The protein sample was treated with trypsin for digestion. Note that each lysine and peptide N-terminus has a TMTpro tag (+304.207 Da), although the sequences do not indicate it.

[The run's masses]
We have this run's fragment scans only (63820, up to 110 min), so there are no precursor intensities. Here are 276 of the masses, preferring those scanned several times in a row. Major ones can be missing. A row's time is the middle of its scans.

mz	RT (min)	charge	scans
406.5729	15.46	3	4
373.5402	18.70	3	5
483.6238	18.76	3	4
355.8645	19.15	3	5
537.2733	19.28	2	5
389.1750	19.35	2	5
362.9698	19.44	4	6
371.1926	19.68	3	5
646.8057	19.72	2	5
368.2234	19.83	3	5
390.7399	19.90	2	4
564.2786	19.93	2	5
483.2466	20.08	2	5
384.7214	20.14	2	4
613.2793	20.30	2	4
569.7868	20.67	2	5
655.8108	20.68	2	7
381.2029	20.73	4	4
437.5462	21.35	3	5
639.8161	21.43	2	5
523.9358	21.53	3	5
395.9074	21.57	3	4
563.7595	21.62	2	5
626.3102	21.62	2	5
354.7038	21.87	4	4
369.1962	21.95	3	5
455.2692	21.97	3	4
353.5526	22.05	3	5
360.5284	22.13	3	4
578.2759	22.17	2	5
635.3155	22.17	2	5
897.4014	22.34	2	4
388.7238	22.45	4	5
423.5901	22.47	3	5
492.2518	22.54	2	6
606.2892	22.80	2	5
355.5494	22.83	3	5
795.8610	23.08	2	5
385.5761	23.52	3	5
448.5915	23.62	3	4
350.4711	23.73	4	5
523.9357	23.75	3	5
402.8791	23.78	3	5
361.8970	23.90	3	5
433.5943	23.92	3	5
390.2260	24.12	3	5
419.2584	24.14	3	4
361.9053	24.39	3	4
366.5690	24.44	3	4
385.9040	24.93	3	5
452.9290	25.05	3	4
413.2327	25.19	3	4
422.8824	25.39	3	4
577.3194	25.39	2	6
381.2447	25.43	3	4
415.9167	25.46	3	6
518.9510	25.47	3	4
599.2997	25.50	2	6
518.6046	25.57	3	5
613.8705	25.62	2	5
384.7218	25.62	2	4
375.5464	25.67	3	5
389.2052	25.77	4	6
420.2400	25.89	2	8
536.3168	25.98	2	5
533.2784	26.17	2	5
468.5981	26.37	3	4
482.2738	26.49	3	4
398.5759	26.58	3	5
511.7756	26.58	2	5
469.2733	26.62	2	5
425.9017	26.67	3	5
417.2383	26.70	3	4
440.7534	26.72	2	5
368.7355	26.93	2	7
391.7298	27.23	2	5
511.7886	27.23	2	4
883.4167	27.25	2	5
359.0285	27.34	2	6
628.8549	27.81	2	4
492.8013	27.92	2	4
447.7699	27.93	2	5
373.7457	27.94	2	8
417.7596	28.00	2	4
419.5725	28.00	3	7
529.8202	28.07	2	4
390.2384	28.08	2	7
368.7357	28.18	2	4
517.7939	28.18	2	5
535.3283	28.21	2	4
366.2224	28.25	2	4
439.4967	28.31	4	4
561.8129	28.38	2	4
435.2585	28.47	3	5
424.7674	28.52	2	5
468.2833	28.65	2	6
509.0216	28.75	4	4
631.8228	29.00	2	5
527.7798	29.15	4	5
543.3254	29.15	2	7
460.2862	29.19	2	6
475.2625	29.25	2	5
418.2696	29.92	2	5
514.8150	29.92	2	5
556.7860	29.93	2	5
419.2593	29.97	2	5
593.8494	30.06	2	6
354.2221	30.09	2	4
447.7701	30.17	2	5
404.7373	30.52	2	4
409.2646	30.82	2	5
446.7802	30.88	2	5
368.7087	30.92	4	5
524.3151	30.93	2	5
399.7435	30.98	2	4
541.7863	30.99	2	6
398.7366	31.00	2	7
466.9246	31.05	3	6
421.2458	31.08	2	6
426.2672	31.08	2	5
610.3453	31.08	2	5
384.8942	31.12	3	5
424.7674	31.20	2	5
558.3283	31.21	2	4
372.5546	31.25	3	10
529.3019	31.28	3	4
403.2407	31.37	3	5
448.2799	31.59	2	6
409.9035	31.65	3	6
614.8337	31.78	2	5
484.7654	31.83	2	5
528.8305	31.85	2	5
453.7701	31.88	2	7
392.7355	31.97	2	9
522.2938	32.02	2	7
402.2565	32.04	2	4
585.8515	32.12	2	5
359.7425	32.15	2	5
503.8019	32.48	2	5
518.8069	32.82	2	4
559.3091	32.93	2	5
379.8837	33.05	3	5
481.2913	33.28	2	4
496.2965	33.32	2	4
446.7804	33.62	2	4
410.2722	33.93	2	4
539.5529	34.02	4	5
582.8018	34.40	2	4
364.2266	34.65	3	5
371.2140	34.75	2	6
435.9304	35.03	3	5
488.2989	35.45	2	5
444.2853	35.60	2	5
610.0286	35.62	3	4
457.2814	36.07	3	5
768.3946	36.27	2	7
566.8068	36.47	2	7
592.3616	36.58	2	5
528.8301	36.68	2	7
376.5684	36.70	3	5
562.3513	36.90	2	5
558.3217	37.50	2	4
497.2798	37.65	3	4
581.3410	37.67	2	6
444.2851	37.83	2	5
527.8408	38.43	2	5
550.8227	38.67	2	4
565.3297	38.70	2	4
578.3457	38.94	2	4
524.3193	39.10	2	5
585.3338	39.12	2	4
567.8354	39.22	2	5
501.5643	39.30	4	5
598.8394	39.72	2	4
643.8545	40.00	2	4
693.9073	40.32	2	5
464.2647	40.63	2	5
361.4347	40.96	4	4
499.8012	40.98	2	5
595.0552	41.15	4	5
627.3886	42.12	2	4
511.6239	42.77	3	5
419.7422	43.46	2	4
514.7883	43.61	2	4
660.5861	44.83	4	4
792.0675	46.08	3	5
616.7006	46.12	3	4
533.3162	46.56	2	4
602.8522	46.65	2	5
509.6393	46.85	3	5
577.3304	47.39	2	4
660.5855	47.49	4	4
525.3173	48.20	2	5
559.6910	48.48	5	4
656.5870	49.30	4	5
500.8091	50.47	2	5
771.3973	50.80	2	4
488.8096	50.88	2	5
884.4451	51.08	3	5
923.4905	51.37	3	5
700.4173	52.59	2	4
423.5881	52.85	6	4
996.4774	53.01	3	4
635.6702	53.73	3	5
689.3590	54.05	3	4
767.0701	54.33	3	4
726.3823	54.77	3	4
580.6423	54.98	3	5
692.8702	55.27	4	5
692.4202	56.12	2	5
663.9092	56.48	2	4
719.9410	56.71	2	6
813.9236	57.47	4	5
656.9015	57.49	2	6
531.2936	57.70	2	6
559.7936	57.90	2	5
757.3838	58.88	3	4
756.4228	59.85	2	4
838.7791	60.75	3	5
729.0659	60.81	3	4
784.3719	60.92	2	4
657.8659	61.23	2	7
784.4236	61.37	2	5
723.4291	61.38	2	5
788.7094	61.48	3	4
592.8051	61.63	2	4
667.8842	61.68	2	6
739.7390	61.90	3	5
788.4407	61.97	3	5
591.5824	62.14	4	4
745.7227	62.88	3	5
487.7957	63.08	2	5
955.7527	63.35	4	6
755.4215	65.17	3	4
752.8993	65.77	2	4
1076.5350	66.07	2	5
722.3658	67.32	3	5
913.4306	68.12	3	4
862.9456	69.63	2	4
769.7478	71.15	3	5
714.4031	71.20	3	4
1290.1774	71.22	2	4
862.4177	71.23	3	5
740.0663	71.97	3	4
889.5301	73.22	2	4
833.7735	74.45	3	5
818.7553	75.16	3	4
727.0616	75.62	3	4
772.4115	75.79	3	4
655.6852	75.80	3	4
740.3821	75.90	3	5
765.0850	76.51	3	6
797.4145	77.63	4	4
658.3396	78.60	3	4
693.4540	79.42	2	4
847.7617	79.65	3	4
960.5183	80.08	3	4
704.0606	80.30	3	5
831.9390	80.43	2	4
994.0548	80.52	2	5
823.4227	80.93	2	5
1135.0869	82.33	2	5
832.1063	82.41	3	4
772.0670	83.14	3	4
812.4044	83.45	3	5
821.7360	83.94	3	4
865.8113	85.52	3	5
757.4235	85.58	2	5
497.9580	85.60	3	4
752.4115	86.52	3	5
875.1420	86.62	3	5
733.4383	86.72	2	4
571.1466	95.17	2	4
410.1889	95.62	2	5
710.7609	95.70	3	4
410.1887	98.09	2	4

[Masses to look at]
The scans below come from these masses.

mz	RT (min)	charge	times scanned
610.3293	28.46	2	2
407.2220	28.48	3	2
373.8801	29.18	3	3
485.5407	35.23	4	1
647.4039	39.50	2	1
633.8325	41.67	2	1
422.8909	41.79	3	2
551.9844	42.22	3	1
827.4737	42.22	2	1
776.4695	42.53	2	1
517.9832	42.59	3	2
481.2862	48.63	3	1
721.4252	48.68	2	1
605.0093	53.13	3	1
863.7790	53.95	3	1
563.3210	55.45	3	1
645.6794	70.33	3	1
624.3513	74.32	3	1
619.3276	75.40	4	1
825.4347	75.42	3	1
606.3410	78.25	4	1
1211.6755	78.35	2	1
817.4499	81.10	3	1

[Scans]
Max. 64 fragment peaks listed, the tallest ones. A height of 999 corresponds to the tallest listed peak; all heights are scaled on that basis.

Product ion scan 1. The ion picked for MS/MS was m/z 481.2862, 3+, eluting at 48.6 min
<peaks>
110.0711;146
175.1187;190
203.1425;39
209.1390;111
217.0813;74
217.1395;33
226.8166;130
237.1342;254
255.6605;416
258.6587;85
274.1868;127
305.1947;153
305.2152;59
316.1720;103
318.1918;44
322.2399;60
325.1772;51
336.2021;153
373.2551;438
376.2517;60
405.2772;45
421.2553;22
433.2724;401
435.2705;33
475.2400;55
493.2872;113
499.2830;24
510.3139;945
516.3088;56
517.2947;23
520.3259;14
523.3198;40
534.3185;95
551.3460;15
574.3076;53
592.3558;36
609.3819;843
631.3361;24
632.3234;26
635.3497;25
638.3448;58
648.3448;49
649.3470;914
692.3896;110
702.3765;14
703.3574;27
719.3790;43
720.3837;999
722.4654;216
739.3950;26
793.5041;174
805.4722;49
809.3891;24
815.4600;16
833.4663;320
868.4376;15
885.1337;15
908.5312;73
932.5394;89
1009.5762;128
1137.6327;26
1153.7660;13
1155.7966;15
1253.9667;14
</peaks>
Suggested sequence: QTDAIVHVVR [secure, 99%]
Identified fragments:
imm H	110.0711
y_1	175.1187
internal-VH-CO	209.1390
internal-TD	217.0813
internal-VH	237.1342
y_4 2+	255.6605
y_2	274.1868
y_5 2+	305.1947
tag ion	305.2152
internal-VHV	336.2021
y_3	373.2551
a_1	405.2772
internal-AIVH	421.2553
b_1	433.2724
internal-VHVV	435.2705
y_4-NH3	493.2872
y_4	510.3139
b_2-H2O	516.3088
b_2-NH3	517.2947
b_2	534.3185
y_5-NH3	592.3558
y_5	609.3819
b_3-H2O	631.3361
b_3-NH3	632.3234
b_3	649.3470
a_4	692.3896
b_4-H2O	702.3765
b_4-NH3	703.3574
b_4	720.3837
y_6	722.4654
y_7	793.5041
a_5	805.4722
b_5-H2O	815.4600
b_5	833.4663
y_8	908.5312
b_6	932.5394
y_9	1009.5762

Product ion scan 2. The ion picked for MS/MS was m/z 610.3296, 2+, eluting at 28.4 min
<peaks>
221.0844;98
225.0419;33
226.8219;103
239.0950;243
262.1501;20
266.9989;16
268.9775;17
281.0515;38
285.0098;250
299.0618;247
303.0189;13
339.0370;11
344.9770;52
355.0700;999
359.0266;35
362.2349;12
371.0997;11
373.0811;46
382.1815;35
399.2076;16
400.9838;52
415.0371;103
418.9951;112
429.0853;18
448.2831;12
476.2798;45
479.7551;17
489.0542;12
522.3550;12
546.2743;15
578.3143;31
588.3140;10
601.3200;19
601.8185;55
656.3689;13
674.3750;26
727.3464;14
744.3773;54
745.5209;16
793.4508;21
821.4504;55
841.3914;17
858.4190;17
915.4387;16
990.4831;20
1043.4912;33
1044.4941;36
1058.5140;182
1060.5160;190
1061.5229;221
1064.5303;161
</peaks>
Suggested sequence: GNPTFHSR [probable, 90%]
Identified fragments:
y_2	262.1501
b_1	362.2349
y_3-NH3	382.1815
y_3	399.2076
a_2	448.2831
b_2	476.2798
b_6 2+	479.7551
y_4	546.2743
parent-H2O 2+	601.3200
parent-NH3 2+	601.8185
b_4-H2O	656.3689
b_4	674.3750
y_6-NH3	727.3464
y_6	744.3773
a_5	793.4508
b_5	821.4504
y_7-NH3	841.3914
y_7	858.4190

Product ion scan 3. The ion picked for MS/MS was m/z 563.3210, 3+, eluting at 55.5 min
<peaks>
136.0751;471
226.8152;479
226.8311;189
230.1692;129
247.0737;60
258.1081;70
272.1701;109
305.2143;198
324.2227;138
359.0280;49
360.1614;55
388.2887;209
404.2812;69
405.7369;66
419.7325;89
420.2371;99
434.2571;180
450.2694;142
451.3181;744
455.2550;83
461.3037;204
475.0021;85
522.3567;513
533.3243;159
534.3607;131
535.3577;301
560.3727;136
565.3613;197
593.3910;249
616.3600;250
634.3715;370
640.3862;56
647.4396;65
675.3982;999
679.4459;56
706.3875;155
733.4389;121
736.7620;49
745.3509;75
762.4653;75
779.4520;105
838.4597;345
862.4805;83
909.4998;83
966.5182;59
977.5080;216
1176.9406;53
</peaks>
Suggested sequence: VGVDYAGEAAK [secure, 99%]
Identified fragments:
imm Y	136.0751
internal-AGE	258.1081
tag ion	305.2143
b_1	404.2812
y_1	451.3181
b_2	461.3037
y_2	522.3567
b_3	560.3727
y_3	593.3910
b_4	675.3982
y_5	779.4520
b_5	838.4597
b_6	909.4998
b_7	966.5182

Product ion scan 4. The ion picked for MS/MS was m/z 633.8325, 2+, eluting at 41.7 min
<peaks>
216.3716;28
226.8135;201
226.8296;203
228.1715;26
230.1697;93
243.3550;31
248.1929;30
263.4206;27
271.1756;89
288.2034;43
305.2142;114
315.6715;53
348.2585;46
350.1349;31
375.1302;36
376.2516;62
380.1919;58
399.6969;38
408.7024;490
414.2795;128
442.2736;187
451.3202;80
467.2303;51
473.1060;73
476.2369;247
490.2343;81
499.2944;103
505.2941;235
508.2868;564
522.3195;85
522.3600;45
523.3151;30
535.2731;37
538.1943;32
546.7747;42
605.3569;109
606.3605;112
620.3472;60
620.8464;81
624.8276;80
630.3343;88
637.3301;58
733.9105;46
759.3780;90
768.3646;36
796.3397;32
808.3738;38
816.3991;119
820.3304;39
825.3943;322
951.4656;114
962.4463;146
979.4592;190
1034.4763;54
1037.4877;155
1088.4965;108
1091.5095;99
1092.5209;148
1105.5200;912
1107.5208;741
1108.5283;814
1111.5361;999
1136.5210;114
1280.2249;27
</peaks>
Suggested sequence: HGMEGYIR [secure, 99%]
Identified fragments:
y_2-NH3	271.1756
y_2	288.2034
tag ion	305.2142
internal-EGY	350.1349
internal-GMEG	375.1302
b_4 2+	380.1919
b_5-H2O 2+	399.6969
b_5 2+	408.7024
a_1	414.2795
b_1	442.2736
b_6 2+	490.2343
b_2	499.2944
y_4	508.2868
b_7 2+	546.7747
parent-H2O 2+	624.8276
b_3	630.3343
y_5	637.3301
b_4	759.3780
y_6	768.3646
b_5	816.3991
y_7	825.3943
a_6	951.4656
b_6	979.4592

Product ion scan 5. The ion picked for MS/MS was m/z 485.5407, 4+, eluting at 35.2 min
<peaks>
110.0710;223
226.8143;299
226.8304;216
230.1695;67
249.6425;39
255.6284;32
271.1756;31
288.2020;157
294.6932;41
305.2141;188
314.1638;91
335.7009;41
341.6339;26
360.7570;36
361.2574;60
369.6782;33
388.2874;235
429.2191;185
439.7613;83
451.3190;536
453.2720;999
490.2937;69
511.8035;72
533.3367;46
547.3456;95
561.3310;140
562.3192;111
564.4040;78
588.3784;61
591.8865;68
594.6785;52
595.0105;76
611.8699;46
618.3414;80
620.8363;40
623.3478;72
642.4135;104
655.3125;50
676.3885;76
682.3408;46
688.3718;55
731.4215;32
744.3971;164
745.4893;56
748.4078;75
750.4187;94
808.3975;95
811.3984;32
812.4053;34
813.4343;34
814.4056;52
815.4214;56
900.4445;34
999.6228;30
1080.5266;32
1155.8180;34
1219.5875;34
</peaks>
Suggested sequence: QEVKEEHK [favoured, 75%]; none of these [outside chance, 25%]
Identified fragments:
imm H	110.0710
y_2 2+	294.6932
tag ion	305.2141
y_1	451.3190
b_4 2+	547.3456
b_2	562.3192
y_2	588.3784
b_5 2+	611.8699
b_6 2+	676.3885

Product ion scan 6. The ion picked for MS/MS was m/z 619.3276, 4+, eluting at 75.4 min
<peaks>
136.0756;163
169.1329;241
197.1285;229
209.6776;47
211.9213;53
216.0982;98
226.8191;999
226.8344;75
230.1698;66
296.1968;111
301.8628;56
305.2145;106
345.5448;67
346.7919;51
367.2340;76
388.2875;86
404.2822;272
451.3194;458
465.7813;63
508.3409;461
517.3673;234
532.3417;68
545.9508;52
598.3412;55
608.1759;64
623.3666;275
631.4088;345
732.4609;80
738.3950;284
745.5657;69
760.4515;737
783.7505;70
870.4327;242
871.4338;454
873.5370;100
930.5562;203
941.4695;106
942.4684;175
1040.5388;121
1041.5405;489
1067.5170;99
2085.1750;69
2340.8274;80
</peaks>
Suggested sequence: VLNELGYTNVEEADDGK [secure, 99%]
Identified fragments:
imm Y	136.0756
internal-TN	216.0982
tag ion	305.2145
b_1	404.2822
y_1	451.3194
y_2	508.3409
b_2	517.3673
y_3	623.3666
b_3	631.4088
a_4	732.4609
y_4	738.3950
b_4	760.4515
b_5	873.5370
b_6	930.5562
y_7	1067.5170

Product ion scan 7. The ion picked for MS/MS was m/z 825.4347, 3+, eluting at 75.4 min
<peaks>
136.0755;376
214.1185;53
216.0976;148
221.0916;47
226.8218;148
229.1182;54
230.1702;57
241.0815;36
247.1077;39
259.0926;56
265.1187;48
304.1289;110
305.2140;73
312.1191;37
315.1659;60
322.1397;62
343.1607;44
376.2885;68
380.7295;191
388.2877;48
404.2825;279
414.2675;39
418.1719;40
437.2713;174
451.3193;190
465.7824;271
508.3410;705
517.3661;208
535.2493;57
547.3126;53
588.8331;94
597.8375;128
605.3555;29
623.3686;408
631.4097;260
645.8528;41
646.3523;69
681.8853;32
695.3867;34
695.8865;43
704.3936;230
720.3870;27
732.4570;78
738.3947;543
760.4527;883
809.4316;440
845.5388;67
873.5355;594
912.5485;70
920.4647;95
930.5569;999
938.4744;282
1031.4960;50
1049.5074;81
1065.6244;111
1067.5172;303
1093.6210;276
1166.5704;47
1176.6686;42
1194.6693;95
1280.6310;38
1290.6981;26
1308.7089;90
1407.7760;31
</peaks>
The same neutral mass as scan 6, at another charge and at about the same time. Recurring here: that scan's b_4, b_5, b_6, y_1, y_2, y_3, y_4 and y_7.
Suggested sequence: VLNELGYTNVEEADDGK [secure, 99%]
Identified fragments:
imm Y	136.0755
internal-NV	214.1185
internal-TN	216.0976
internal-GY	221.0916
internal-VE	229.1182
internal-EE-H2O	241.0815
internal-YT-H2O	247.1077
internal-EE	259.0926
internal-YT	265.1187
internal-GYT-H2O	304.1289
tag ion	305.2140
internal-TNV	315.1659
internal-GYT	322.1397
internal-NVE	343.1607
a_1	376.2885
b_1	404.2825
y_1	451.3193
y_2	508.3410
b_2	517.3661
y_3-H2O	605.3555
y_3	623.3686
b_3	631.4097
y_4-H2O	720.3870
a_4	732.4570
y_4	738.3947
b_4	760.4527
y_5	809.4316
a_5	845.5388
b_5	873.5355
b_6-H2O	912.5485
y_6-H2O	920.4647
b_6	930.5569
y_6	938.4744
y_7-H2O	1049.5074
a_7	1065.6244
y_7	1067.5172
b_7	1093.6210
b_8	1194.6693
y_9	1280.6310
b_9-H2O	1290.6981
b_9	1308.7089
b_10	1407.7760

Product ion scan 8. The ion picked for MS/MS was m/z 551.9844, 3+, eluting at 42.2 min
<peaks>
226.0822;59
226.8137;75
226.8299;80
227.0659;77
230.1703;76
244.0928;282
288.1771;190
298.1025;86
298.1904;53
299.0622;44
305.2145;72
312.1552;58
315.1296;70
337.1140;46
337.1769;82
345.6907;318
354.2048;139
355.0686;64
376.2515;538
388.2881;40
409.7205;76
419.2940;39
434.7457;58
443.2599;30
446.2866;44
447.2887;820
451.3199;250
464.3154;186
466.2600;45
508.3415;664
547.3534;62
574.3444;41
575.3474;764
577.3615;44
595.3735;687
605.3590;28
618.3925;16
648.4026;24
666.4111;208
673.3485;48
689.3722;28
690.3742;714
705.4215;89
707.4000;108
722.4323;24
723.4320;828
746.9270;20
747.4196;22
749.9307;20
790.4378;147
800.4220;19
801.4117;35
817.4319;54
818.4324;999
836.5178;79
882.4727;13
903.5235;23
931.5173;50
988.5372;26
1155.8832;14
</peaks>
Suggested sequence: AAQDQIGASGK [secure, 99%]
Identified fragments:
internal-QD	244.0928
y_3 2+	298.1904
tag ion	305.2145
internal-AQD	315.1296
b_1	376.2515
a_2	419.2940
b_2	447.2887
y_1	451.3199
y_2	508.3415
a_3	547.3534
b_3	575.3474
y_3-H2O	577.3615
y_3	595.3735
y_4-H2O	648.4026
y_4	666.4111
b_4-NH3	673.3485
b_4	690.3742
y_5-H2O	705.4215
y_5	723.4320
a_5	790.4378
b_5-H2O	800.4220
b_5-NH3	801.4117
b_5	818.4324
y_6	836.5178
a_6	903.5235
b_6	931.5173
b_7	988.5372

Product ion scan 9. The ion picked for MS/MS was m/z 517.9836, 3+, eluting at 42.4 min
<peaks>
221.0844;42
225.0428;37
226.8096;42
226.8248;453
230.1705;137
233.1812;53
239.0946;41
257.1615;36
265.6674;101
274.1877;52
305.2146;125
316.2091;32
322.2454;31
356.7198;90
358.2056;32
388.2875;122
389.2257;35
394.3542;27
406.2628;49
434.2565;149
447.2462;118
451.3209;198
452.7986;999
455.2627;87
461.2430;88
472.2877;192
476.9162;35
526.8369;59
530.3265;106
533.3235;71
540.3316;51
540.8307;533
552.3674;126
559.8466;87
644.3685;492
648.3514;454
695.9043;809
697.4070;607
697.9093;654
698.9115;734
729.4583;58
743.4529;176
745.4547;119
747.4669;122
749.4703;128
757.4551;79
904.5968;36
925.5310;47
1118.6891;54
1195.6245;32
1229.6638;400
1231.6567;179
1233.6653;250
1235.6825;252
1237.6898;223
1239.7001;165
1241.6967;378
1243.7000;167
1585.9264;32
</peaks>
Suggested sequence: EVDKPTVR [secure, 98%]
Identified fragments:
y_2-NH3	257.1615
y_2	274.1877
tag ion	305.2146
y_3-NH3	358.2056
a_1	406.2628
b_1	434.2565
y_5 2+	452.7986
y_4-NH3	455.2627
y_4	472.2877
b_2	533.3235
b_4 2+	540.8307
y_7 2+	559.8466
b_3	648.3514
y_5	904.5968
y_7	1118.6891

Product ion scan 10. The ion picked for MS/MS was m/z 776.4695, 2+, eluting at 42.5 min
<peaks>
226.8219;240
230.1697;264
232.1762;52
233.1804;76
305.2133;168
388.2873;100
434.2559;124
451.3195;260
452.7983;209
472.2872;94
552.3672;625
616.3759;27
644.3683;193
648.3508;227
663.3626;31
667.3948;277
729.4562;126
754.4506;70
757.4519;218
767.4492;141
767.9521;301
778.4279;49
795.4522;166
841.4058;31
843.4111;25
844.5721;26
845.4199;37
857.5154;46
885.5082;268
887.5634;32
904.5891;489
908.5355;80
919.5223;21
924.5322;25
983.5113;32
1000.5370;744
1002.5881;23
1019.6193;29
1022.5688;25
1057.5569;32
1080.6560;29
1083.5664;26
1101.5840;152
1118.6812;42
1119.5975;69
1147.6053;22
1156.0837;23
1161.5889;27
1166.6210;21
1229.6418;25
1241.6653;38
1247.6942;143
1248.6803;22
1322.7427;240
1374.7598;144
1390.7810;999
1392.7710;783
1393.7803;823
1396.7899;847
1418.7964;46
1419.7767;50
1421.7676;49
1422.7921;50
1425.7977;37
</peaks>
Same neutral mass as scan 9, in a different charge state and at about the same time. The peaks in common include that scan's b_1, b_3, y_4, y_5, y_5 2+ and y_7.
Suggested sequence: EVDKPTVR [probable, 90%]
Identified fragments:
tag ion	305.2133
b_1	434.2559
y_5 2+	452.7983
y_4	472.2872
b_3	648.3508
parent-NH3 2+	767.9521
y_5-NH3	887.5634
y_5	904.5891
y_6-NH3	1002.5881
y_6	1019.6193
b_4	1080.6560
y_7	1118.6812

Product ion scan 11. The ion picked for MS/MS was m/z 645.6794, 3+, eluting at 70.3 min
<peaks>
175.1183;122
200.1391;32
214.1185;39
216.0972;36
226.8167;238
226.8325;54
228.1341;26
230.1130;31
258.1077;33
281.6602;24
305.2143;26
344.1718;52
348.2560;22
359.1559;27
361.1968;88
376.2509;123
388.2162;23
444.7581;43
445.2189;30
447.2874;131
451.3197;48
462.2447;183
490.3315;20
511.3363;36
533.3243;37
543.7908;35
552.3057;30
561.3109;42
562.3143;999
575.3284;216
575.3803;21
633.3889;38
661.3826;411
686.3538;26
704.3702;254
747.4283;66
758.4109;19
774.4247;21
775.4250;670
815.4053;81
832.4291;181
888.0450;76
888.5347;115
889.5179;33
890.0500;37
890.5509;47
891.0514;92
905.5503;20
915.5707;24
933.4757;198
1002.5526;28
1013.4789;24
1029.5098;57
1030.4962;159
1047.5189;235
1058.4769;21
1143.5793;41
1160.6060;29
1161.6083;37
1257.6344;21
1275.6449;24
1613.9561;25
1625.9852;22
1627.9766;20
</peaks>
Suggested sequence: AADVNLNTQELTWR [secure, 99%]
Identified fragments:
y_1	175.1183
internal-NL-CO	200.1391
internal-VN	214.1185
internal-NT	216.0972
internal-NL	228.1341
internal-TQ	230.1130
internal-QE	258.1077
tag ion	305.2143
y_2-NH3	344.1718
a_1	348.2560
internal-TQE	359.1559
y_2	361.1968
b_1	376.2509
y_3-NH3	445.2189
b_2	447.2874
y_3	462.2447
b_3	562.3143
y_4	575.3284
a_4	633.3889
b_4	661.3826
y_5-H2O	686.3538
y_5	704.3702
a_5	747.4283
b_5	775.4250
y_6-NH3	815.4053
y_6	832.4291
y_7	933.4757
b_7	1002.5526
y_8-H2O	1029.5098
y_8-NH3	1030.4962
y_8	1047.5189
y_9-NH3	1143.5793
y_9	1160.6060
y_9 M+1	1161.6083

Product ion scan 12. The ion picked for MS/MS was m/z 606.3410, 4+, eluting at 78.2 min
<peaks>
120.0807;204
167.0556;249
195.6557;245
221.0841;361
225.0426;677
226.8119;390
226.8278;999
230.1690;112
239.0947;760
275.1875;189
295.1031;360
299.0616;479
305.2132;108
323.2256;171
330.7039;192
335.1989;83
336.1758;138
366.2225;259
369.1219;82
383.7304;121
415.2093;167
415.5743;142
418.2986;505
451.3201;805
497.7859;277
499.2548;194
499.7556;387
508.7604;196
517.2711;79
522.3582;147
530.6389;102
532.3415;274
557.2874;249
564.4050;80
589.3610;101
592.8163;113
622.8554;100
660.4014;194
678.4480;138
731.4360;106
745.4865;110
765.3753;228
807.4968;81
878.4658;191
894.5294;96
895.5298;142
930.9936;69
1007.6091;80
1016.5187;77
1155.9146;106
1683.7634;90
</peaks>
Suggested sequence: INQAADDAAGLAISENLK [secure, 99%]
Identified fragments:
tag ion	305.2132
b_1	418.2986
y_1	451.3201
b_2	532.3415
y_2	564.4050
b_3	660.4014
y_3	678.4480
b_4	731.4360
y_4	807.4968
y_5	894.5294
y_6	1007.6091

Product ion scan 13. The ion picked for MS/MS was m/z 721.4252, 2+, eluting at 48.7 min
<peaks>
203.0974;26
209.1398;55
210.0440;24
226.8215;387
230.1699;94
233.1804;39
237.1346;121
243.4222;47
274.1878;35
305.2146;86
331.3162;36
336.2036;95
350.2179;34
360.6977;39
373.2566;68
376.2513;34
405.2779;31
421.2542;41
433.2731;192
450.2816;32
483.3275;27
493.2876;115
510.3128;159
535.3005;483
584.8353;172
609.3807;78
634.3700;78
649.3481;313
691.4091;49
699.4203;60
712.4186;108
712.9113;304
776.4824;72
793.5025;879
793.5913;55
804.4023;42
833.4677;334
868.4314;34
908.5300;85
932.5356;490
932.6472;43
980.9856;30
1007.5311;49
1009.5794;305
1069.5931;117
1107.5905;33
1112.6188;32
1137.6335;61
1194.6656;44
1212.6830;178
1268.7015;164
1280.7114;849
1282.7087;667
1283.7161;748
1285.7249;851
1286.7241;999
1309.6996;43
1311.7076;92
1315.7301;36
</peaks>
The same neutral mass as scan 1, in a different charge state and at about the same time. The peaks in common include that scan's b_6, y_2, y_3, y_4, y_5, y_7, y_8 and y_9.
Suggested sequence: QTDAIVHVVR [secure, 99%]
Identified fragments:
internal-VH-CO	209.1398
internal-VH	237.1346
y_2	274.1878
tag ion	305.2146
internal-VHV	336.2036
internal-IVH	350.2179
y_3	373.2566
a_1	405.2779
internal-AIVH	421.2542
b_1	433.2731
y_4-NH3	493.2876
y_4	510.3128
b_7 2+	535.3005
b_8 2+	584.8353
y_5	609.3807
b_9 2+	634.3700
b_3	649.3481
parent-H2O 2+	712.4186
parent-NH3 2+	712.9113
y_7-NH3	776.4824
y_7	793.5025
b_5	833.4677
y_8	908.5300
b_6	932.5356
y_9	1009.5794
b_7	1069.5931

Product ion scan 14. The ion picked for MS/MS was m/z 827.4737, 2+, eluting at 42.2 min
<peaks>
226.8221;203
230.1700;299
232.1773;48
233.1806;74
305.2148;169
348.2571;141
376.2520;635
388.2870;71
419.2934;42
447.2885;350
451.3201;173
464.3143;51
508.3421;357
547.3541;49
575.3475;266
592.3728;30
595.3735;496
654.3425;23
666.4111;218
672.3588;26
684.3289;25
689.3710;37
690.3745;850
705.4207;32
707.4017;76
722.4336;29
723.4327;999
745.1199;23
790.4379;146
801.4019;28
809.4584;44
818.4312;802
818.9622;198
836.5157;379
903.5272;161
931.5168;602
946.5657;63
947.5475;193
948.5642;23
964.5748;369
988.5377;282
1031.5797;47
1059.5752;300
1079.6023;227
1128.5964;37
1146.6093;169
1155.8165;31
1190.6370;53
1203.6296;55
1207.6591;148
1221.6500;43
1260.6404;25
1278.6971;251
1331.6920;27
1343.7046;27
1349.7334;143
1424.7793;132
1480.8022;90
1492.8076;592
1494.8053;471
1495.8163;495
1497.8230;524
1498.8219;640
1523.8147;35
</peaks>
Same neutral mass as scan 8, at another charge and at about the same time. Recurring here: that scan's b_6, b_7, y_1, y_2, y_3, y_4, y_5 and y_6.
Suggested sequence: AAQDQIGASGK [secure, 99%]
Identified fragments:
tag ion	305.2148
a_1	348.2571
b_1	376.2520
a_2	419.2934
b_2	447.2885
y_1	451.3201
y_2	508.3421
a_3	547.3541
b_3	575.3475
y_3	595.3735
y_4	666.4111
b_4-H2O	672.3588
b_4	690.3745
y_5-H2O	705.4207
y_5	723.4327
a_5	790.4379
b_5-NH3	801.4019
b_5	818.4312
parent-NH3 2+	818.9622
y_6	836.5157
a_6	903.5272
b_6	931.5168
y_7-H2O	946.5657
y_7-NH3	947.5475
y_7	964.5748
b_7	988.5377
a_8	1031.5797
b_8	1059.5752
y_8	1079.6023
b_9-H2O	1128.5964
b_9	1146.6093
y_9-NH3	1190.6370
b_10	1203.6296
y_9	1207.6591
y_10	1278.6971

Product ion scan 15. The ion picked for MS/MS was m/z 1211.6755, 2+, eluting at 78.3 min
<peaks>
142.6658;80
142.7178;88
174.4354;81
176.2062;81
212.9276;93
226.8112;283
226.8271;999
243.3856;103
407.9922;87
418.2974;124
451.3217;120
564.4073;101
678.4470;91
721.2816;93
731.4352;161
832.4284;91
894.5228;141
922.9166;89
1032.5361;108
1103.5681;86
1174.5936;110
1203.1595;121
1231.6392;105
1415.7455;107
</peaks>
Same neutral mass as scan 12, at another charge and at about the same time. The peaks in common include scan 12's b_1, b_4, y_1, y_2, y_3 and y_5.
Suggested sequence: INQAADDAAGLAISENLK [secure, 99%]
Identified fragments:
b_1	418.2974
y_1	451.3217
y_2	564.4073
y_3	678.4470
b_4	731.4352
y_5	894.5228
b_7	1032.5361
b_8	1103.5681
b_9	1174.5936
parent-NH3 2+	1203.1595
b_10	1231.6392
b_12	1415.7455

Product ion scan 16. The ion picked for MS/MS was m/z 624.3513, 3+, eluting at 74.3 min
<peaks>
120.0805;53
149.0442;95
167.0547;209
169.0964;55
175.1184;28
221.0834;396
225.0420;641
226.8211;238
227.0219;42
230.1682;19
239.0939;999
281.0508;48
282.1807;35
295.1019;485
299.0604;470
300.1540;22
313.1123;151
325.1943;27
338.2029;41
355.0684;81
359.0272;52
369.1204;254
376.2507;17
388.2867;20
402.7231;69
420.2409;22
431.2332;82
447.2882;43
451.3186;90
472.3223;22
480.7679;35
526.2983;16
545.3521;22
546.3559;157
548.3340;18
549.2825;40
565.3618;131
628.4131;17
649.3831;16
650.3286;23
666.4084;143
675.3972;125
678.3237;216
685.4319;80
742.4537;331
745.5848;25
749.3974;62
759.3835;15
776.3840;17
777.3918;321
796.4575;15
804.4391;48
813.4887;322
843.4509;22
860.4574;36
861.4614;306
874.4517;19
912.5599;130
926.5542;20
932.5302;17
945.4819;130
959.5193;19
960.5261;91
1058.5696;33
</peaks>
Suggested sequence: DEEVPALFTNK [secure, 99%]
Identified fragments:
imm F	120.0805
internal-PAL	282.1807
y_3-NH3 2+	325.1943
b_1	420.2409
y_1	451.3186
y_2-NH3	548.3340
b_2	549.2825
y_2	565.3618
y_3-NH3	649.3831
a_3	650.3286
y_3	666.4084
b_3	678.3237
a_4	749.3974
b_4-H2O	759.3835
b_4	777.3918
y_4-NH3	796.4575
b_5	874.4517
y_5	926.5542
b_6	945.4819
b_7	1058.5696

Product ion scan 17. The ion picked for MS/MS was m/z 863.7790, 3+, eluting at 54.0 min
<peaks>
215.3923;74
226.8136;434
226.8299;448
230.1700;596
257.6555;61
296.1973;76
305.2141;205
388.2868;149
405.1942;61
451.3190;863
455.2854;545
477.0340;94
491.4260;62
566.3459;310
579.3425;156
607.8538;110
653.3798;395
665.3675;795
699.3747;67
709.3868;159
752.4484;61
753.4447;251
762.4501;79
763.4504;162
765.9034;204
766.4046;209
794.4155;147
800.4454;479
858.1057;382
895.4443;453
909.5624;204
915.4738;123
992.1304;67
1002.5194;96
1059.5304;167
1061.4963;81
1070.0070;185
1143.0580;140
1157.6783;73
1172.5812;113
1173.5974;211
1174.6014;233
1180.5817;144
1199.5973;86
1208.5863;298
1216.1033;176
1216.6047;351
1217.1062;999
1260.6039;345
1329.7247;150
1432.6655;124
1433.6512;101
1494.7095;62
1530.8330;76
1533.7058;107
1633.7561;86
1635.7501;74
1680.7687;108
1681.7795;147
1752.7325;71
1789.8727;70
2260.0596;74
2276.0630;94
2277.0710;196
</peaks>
Suggested sequence: GKDFTGDSNGSDFSDK [secure, 99%]
Identified fragments:
tag ion	305.2141
y_1	451.3190
b_3 2+	455.2854
y_2	566.3459
b_5 2+	579.3425
b_6 2+	607.8538
y_3	653.3798
b_7 2+	665.3675
b_9 2+	765.9034
b_9 2+ M+1	766.4046
b_10 2+	794.4155
y_4	800.4454
parent-NH3 3+	858.1057
b_12 2+	895.4443
b_3	909.5624
y_5	915.4738
y_7	1059.5304
b_15-NH3 2+	1061.4963
b_15 2+	1070.0070
b_5	1157.6783
y_9	1260.6039
b_7	1329.7247
y_12	1533.7058
y_13	1680.7687
y_13 M+1	1681.7795
b_12	1789.8727

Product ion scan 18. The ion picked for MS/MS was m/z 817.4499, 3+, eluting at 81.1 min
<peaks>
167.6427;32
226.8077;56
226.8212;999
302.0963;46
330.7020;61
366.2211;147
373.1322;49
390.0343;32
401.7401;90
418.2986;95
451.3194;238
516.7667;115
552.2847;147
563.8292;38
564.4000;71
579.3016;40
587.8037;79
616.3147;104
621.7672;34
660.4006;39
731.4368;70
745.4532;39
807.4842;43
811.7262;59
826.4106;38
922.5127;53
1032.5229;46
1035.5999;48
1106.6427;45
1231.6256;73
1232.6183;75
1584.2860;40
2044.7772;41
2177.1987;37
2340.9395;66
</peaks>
Compared with scan 15, the neutral mass is about 27.99 Da heavier. Recurring here: scan 15's b_1, b_4, b_7, b_10, y_1 and y_2. Shifted by that mass: scan 15's y_5 to 922.5127.
Suggested sequence: INQAADDAAGLAIS[Formyl]ENLK [probable, 90%]
Identified fragments:
internal-ADD	302.0963
internal-AADD	373.1322
b_1	418.2986
y_1	451.3194
y_2	564.4000
b_3	660.4006
b_4	731.4368
y_4	807.4842
y_5	922.5127
b_7	1032.5229
y_6	1035.5999
y_7	1106.6427
b_10	1231.6256
b_10 M+1	1232.6183

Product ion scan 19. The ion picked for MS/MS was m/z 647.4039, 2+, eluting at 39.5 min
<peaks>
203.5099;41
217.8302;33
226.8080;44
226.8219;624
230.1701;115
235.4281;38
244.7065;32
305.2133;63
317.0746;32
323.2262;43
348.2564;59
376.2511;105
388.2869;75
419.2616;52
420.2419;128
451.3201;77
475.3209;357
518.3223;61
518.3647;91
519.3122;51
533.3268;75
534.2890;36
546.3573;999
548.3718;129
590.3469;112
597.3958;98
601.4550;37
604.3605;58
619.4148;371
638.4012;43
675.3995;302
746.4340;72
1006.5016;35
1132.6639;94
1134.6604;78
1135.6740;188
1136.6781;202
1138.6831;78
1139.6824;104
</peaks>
Suggested sequence: DLAAPAK [outside chance, 35%]; none of these [favoured, 65%]
Identified fragments:
tag ion	305.2133
b_1	420.2419
y_1	451.3201
b_2	533.3268
b_3	604.3605
y_3	619.4148
parent-H2O 2+	638.4012
b_4	675.3995

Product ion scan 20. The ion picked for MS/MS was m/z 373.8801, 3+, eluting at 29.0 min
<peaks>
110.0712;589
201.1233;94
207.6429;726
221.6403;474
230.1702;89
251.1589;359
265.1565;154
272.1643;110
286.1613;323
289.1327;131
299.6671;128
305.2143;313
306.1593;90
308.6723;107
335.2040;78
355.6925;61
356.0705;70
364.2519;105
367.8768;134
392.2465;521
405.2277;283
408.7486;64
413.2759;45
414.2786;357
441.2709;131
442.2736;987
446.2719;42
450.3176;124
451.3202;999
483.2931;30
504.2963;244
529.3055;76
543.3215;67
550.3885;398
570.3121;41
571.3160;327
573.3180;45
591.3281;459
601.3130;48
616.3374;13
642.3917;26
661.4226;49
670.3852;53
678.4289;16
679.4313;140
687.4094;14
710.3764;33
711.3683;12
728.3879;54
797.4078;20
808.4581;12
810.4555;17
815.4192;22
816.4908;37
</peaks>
Suggested sequence: SHSVVMR [secure, 98%]
Identified fragments:
imm H	110.0712
b_2 2+	265.1565
y_2-NH3	289.1327
b_3-H2O 2+	299.6671
tag ion	305.2143
y_2	306.1593
b_3 2+	308.6723
y_6-H2O 2+	355.6925
a_1	364.2519
parent-H2O 3+	367.8768
b_1	392.2465
y_3	405.2277
y_4	504.2963
b_2	529.3055
y_5-H2O	573.3180
y_5	591.3281
b_3	616.3374
y_6-H2O	710.3764
y_6	728.3879

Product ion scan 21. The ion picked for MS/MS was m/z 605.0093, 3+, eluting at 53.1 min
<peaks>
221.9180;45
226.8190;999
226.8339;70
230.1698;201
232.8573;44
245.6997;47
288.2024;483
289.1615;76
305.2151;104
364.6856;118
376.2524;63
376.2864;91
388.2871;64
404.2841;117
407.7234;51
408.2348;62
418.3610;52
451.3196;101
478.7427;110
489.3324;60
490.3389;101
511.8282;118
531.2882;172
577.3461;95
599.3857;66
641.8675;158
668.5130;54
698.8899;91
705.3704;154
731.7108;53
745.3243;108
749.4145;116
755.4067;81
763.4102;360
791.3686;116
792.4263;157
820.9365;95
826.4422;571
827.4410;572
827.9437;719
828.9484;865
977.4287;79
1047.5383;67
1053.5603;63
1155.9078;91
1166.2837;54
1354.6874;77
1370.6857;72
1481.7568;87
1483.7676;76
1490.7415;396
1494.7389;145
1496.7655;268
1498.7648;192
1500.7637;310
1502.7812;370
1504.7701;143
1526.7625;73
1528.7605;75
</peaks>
Suggested sequence: VKGEMENELR [secure, 99%]
Identified fragments:
y_2	288.2024
tag ion	305.2151
a_1	376.2864
b_1	404.2841
b_4 2+	511.8282
y_4	531.2882
b_5 2+	577.3461
b_6 2+	641.8675
b_7 2+	698.8899
y_9 2+	705.3704
b_8 2+	763.4102
y_6	791.3686
y_8	977.4287

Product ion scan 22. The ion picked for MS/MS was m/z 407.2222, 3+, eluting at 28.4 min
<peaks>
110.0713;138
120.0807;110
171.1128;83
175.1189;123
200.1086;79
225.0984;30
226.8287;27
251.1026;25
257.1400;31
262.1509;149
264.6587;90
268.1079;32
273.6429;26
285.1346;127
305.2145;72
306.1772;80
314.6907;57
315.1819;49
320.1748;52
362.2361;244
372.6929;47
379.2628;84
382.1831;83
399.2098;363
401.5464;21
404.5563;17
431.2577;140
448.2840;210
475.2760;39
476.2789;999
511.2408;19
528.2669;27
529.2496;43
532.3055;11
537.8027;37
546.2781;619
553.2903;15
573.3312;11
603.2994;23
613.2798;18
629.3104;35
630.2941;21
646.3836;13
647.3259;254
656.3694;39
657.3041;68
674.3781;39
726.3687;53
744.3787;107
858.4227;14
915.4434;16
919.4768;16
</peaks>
Same neutral mass as scan 2, in a different charge state and at about the same time. Shared peaks include that scan's b_1, b_2, b_4, y_2, y_3, y_4, y_6 and y_7.
Suggested sequence: GNPTFHSR [secure, 99%]
Identified fragments:
imm H	110.0713
imm F	120.0807
y_1	175.1189
y_3 2+	200.1086
internal-HS	225.0984
internal-FH-CO	257.1400
y_2	262.1509
y_4 2+	273.6429
internal-FH	285.1346
tag ion	305.2145
b_1	362.2361
y_6 2+	372.6929
y_3-NH3	382.1831
y_3	399.2098
parent-NH3 3+	401.5464
a_2	448.2840
b_2	476.2789
y_4-H2O	528.2669
y_4-NH3	529.2496
y_4	546.2781
b_3	573.3312
y_5-H2O	629.3104
y_5-NH3	630.2941
a_4	646.3836
y_5	647.3259
b_4-H2O	656.3694
b_4	674.3781
y_6-H2O	726.3687
y_6	744.3787
y_7	858.4227

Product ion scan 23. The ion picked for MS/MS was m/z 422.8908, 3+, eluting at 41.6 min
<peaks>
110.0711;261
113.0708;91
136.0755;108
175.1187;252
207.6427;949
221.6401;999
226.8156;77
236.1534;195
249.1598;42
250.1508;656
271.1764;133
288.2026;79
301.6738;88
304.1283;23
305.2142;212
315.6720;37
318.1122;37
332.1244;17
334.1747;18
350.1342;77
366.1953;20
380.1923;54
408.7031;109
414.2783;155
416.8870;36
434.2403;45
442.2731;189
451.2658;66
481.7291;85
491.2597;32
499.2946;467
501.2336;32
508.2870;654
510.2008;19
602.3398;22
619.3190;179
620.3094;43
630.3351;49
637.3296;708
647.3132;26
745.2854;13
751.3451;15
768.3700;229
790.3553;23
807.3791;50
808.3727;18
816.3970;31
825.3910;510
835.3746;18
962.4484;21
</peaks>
The same neutral mass as scan 4, at another charge and at about the same time. The peaks in common include scan 4's b_4 2+, b_5, b_5 2+, y_2, y_4, y_5, y_6 and y_7.
Suggested sequence: HGMEGYIR [secure, 99%]
Identified fragments:
imm H	110.0711
imm Y	136.0755
y_1	175.1187
b_1 2+	221.6401
b_2 2+	250.1508
y_2-NH3	271.1764
y_2	288.2026
tag ion	305.2142
b_3 2+	315.6720
internal-GME	318.1122
internal-EGY-H2O	332.1244
internal-GYI	334.1747
internal-EGY	350.1342
b_4 2+	380.1923
b_5 2+	408.7031
a_1	414.2783
parent-H2O 3+	416.8870
y_3-NH3	434.2403
b_1	442.2731
y_3	451.2658
y_4-NH3	491.2597
b_2	499.2946
y_4	508.2870
a_3	602.3398
y_5-H2O	619.3190
y_5-NH3	620.3094
b_3	630.3351
y_5	637.3296
y_6-NH3	751.3451
y_6	768.3700
y_7-H2O	807.3791
y_7-NH3	808.3727
b_5	816.3970
y_7	825.3910

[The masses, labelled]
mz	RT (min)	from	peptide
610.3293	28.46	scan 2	GNPTFHSR
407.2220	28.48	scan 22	GNPTFHSR
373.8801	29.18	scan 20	SHSVVMR
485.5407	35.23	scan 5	QEVKEEHK (uncertain)
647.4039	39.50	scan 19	DLAAPAK (only a guess)
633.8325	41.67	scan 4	HGMEGYIR
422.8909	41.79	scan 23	HGMEGYIR
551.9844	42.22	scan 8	AAQDQIGASGK
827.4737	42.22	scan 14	AAQDQIGASGK
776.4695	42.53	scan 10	EVDKPTVR
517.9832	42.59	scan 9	EVDKPTVR
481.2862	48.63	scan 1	QTDAIVHVVR
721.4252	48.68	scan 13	QTDAIVHVVR
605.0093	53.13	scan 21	VKGEMENELR
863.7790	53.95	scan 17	GKDFTGDSNGSDFSDK
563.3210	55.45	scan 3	VGVDYAGEAAK
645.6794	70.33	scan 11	AADVNLNTQELTWR
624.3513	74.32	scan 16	DEEVPALFTNK
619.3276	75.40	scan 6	VLNELGYTNVEEADDGK
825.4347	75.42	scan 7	VLNELGYTNVEEADDGK
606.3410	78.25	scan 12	INQAADDAAGLAISENLK
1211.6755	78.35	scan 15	INQAADDAAGLAISENLK
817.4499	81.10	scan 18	INQAADDAAGLAIS[Formyl]ENLK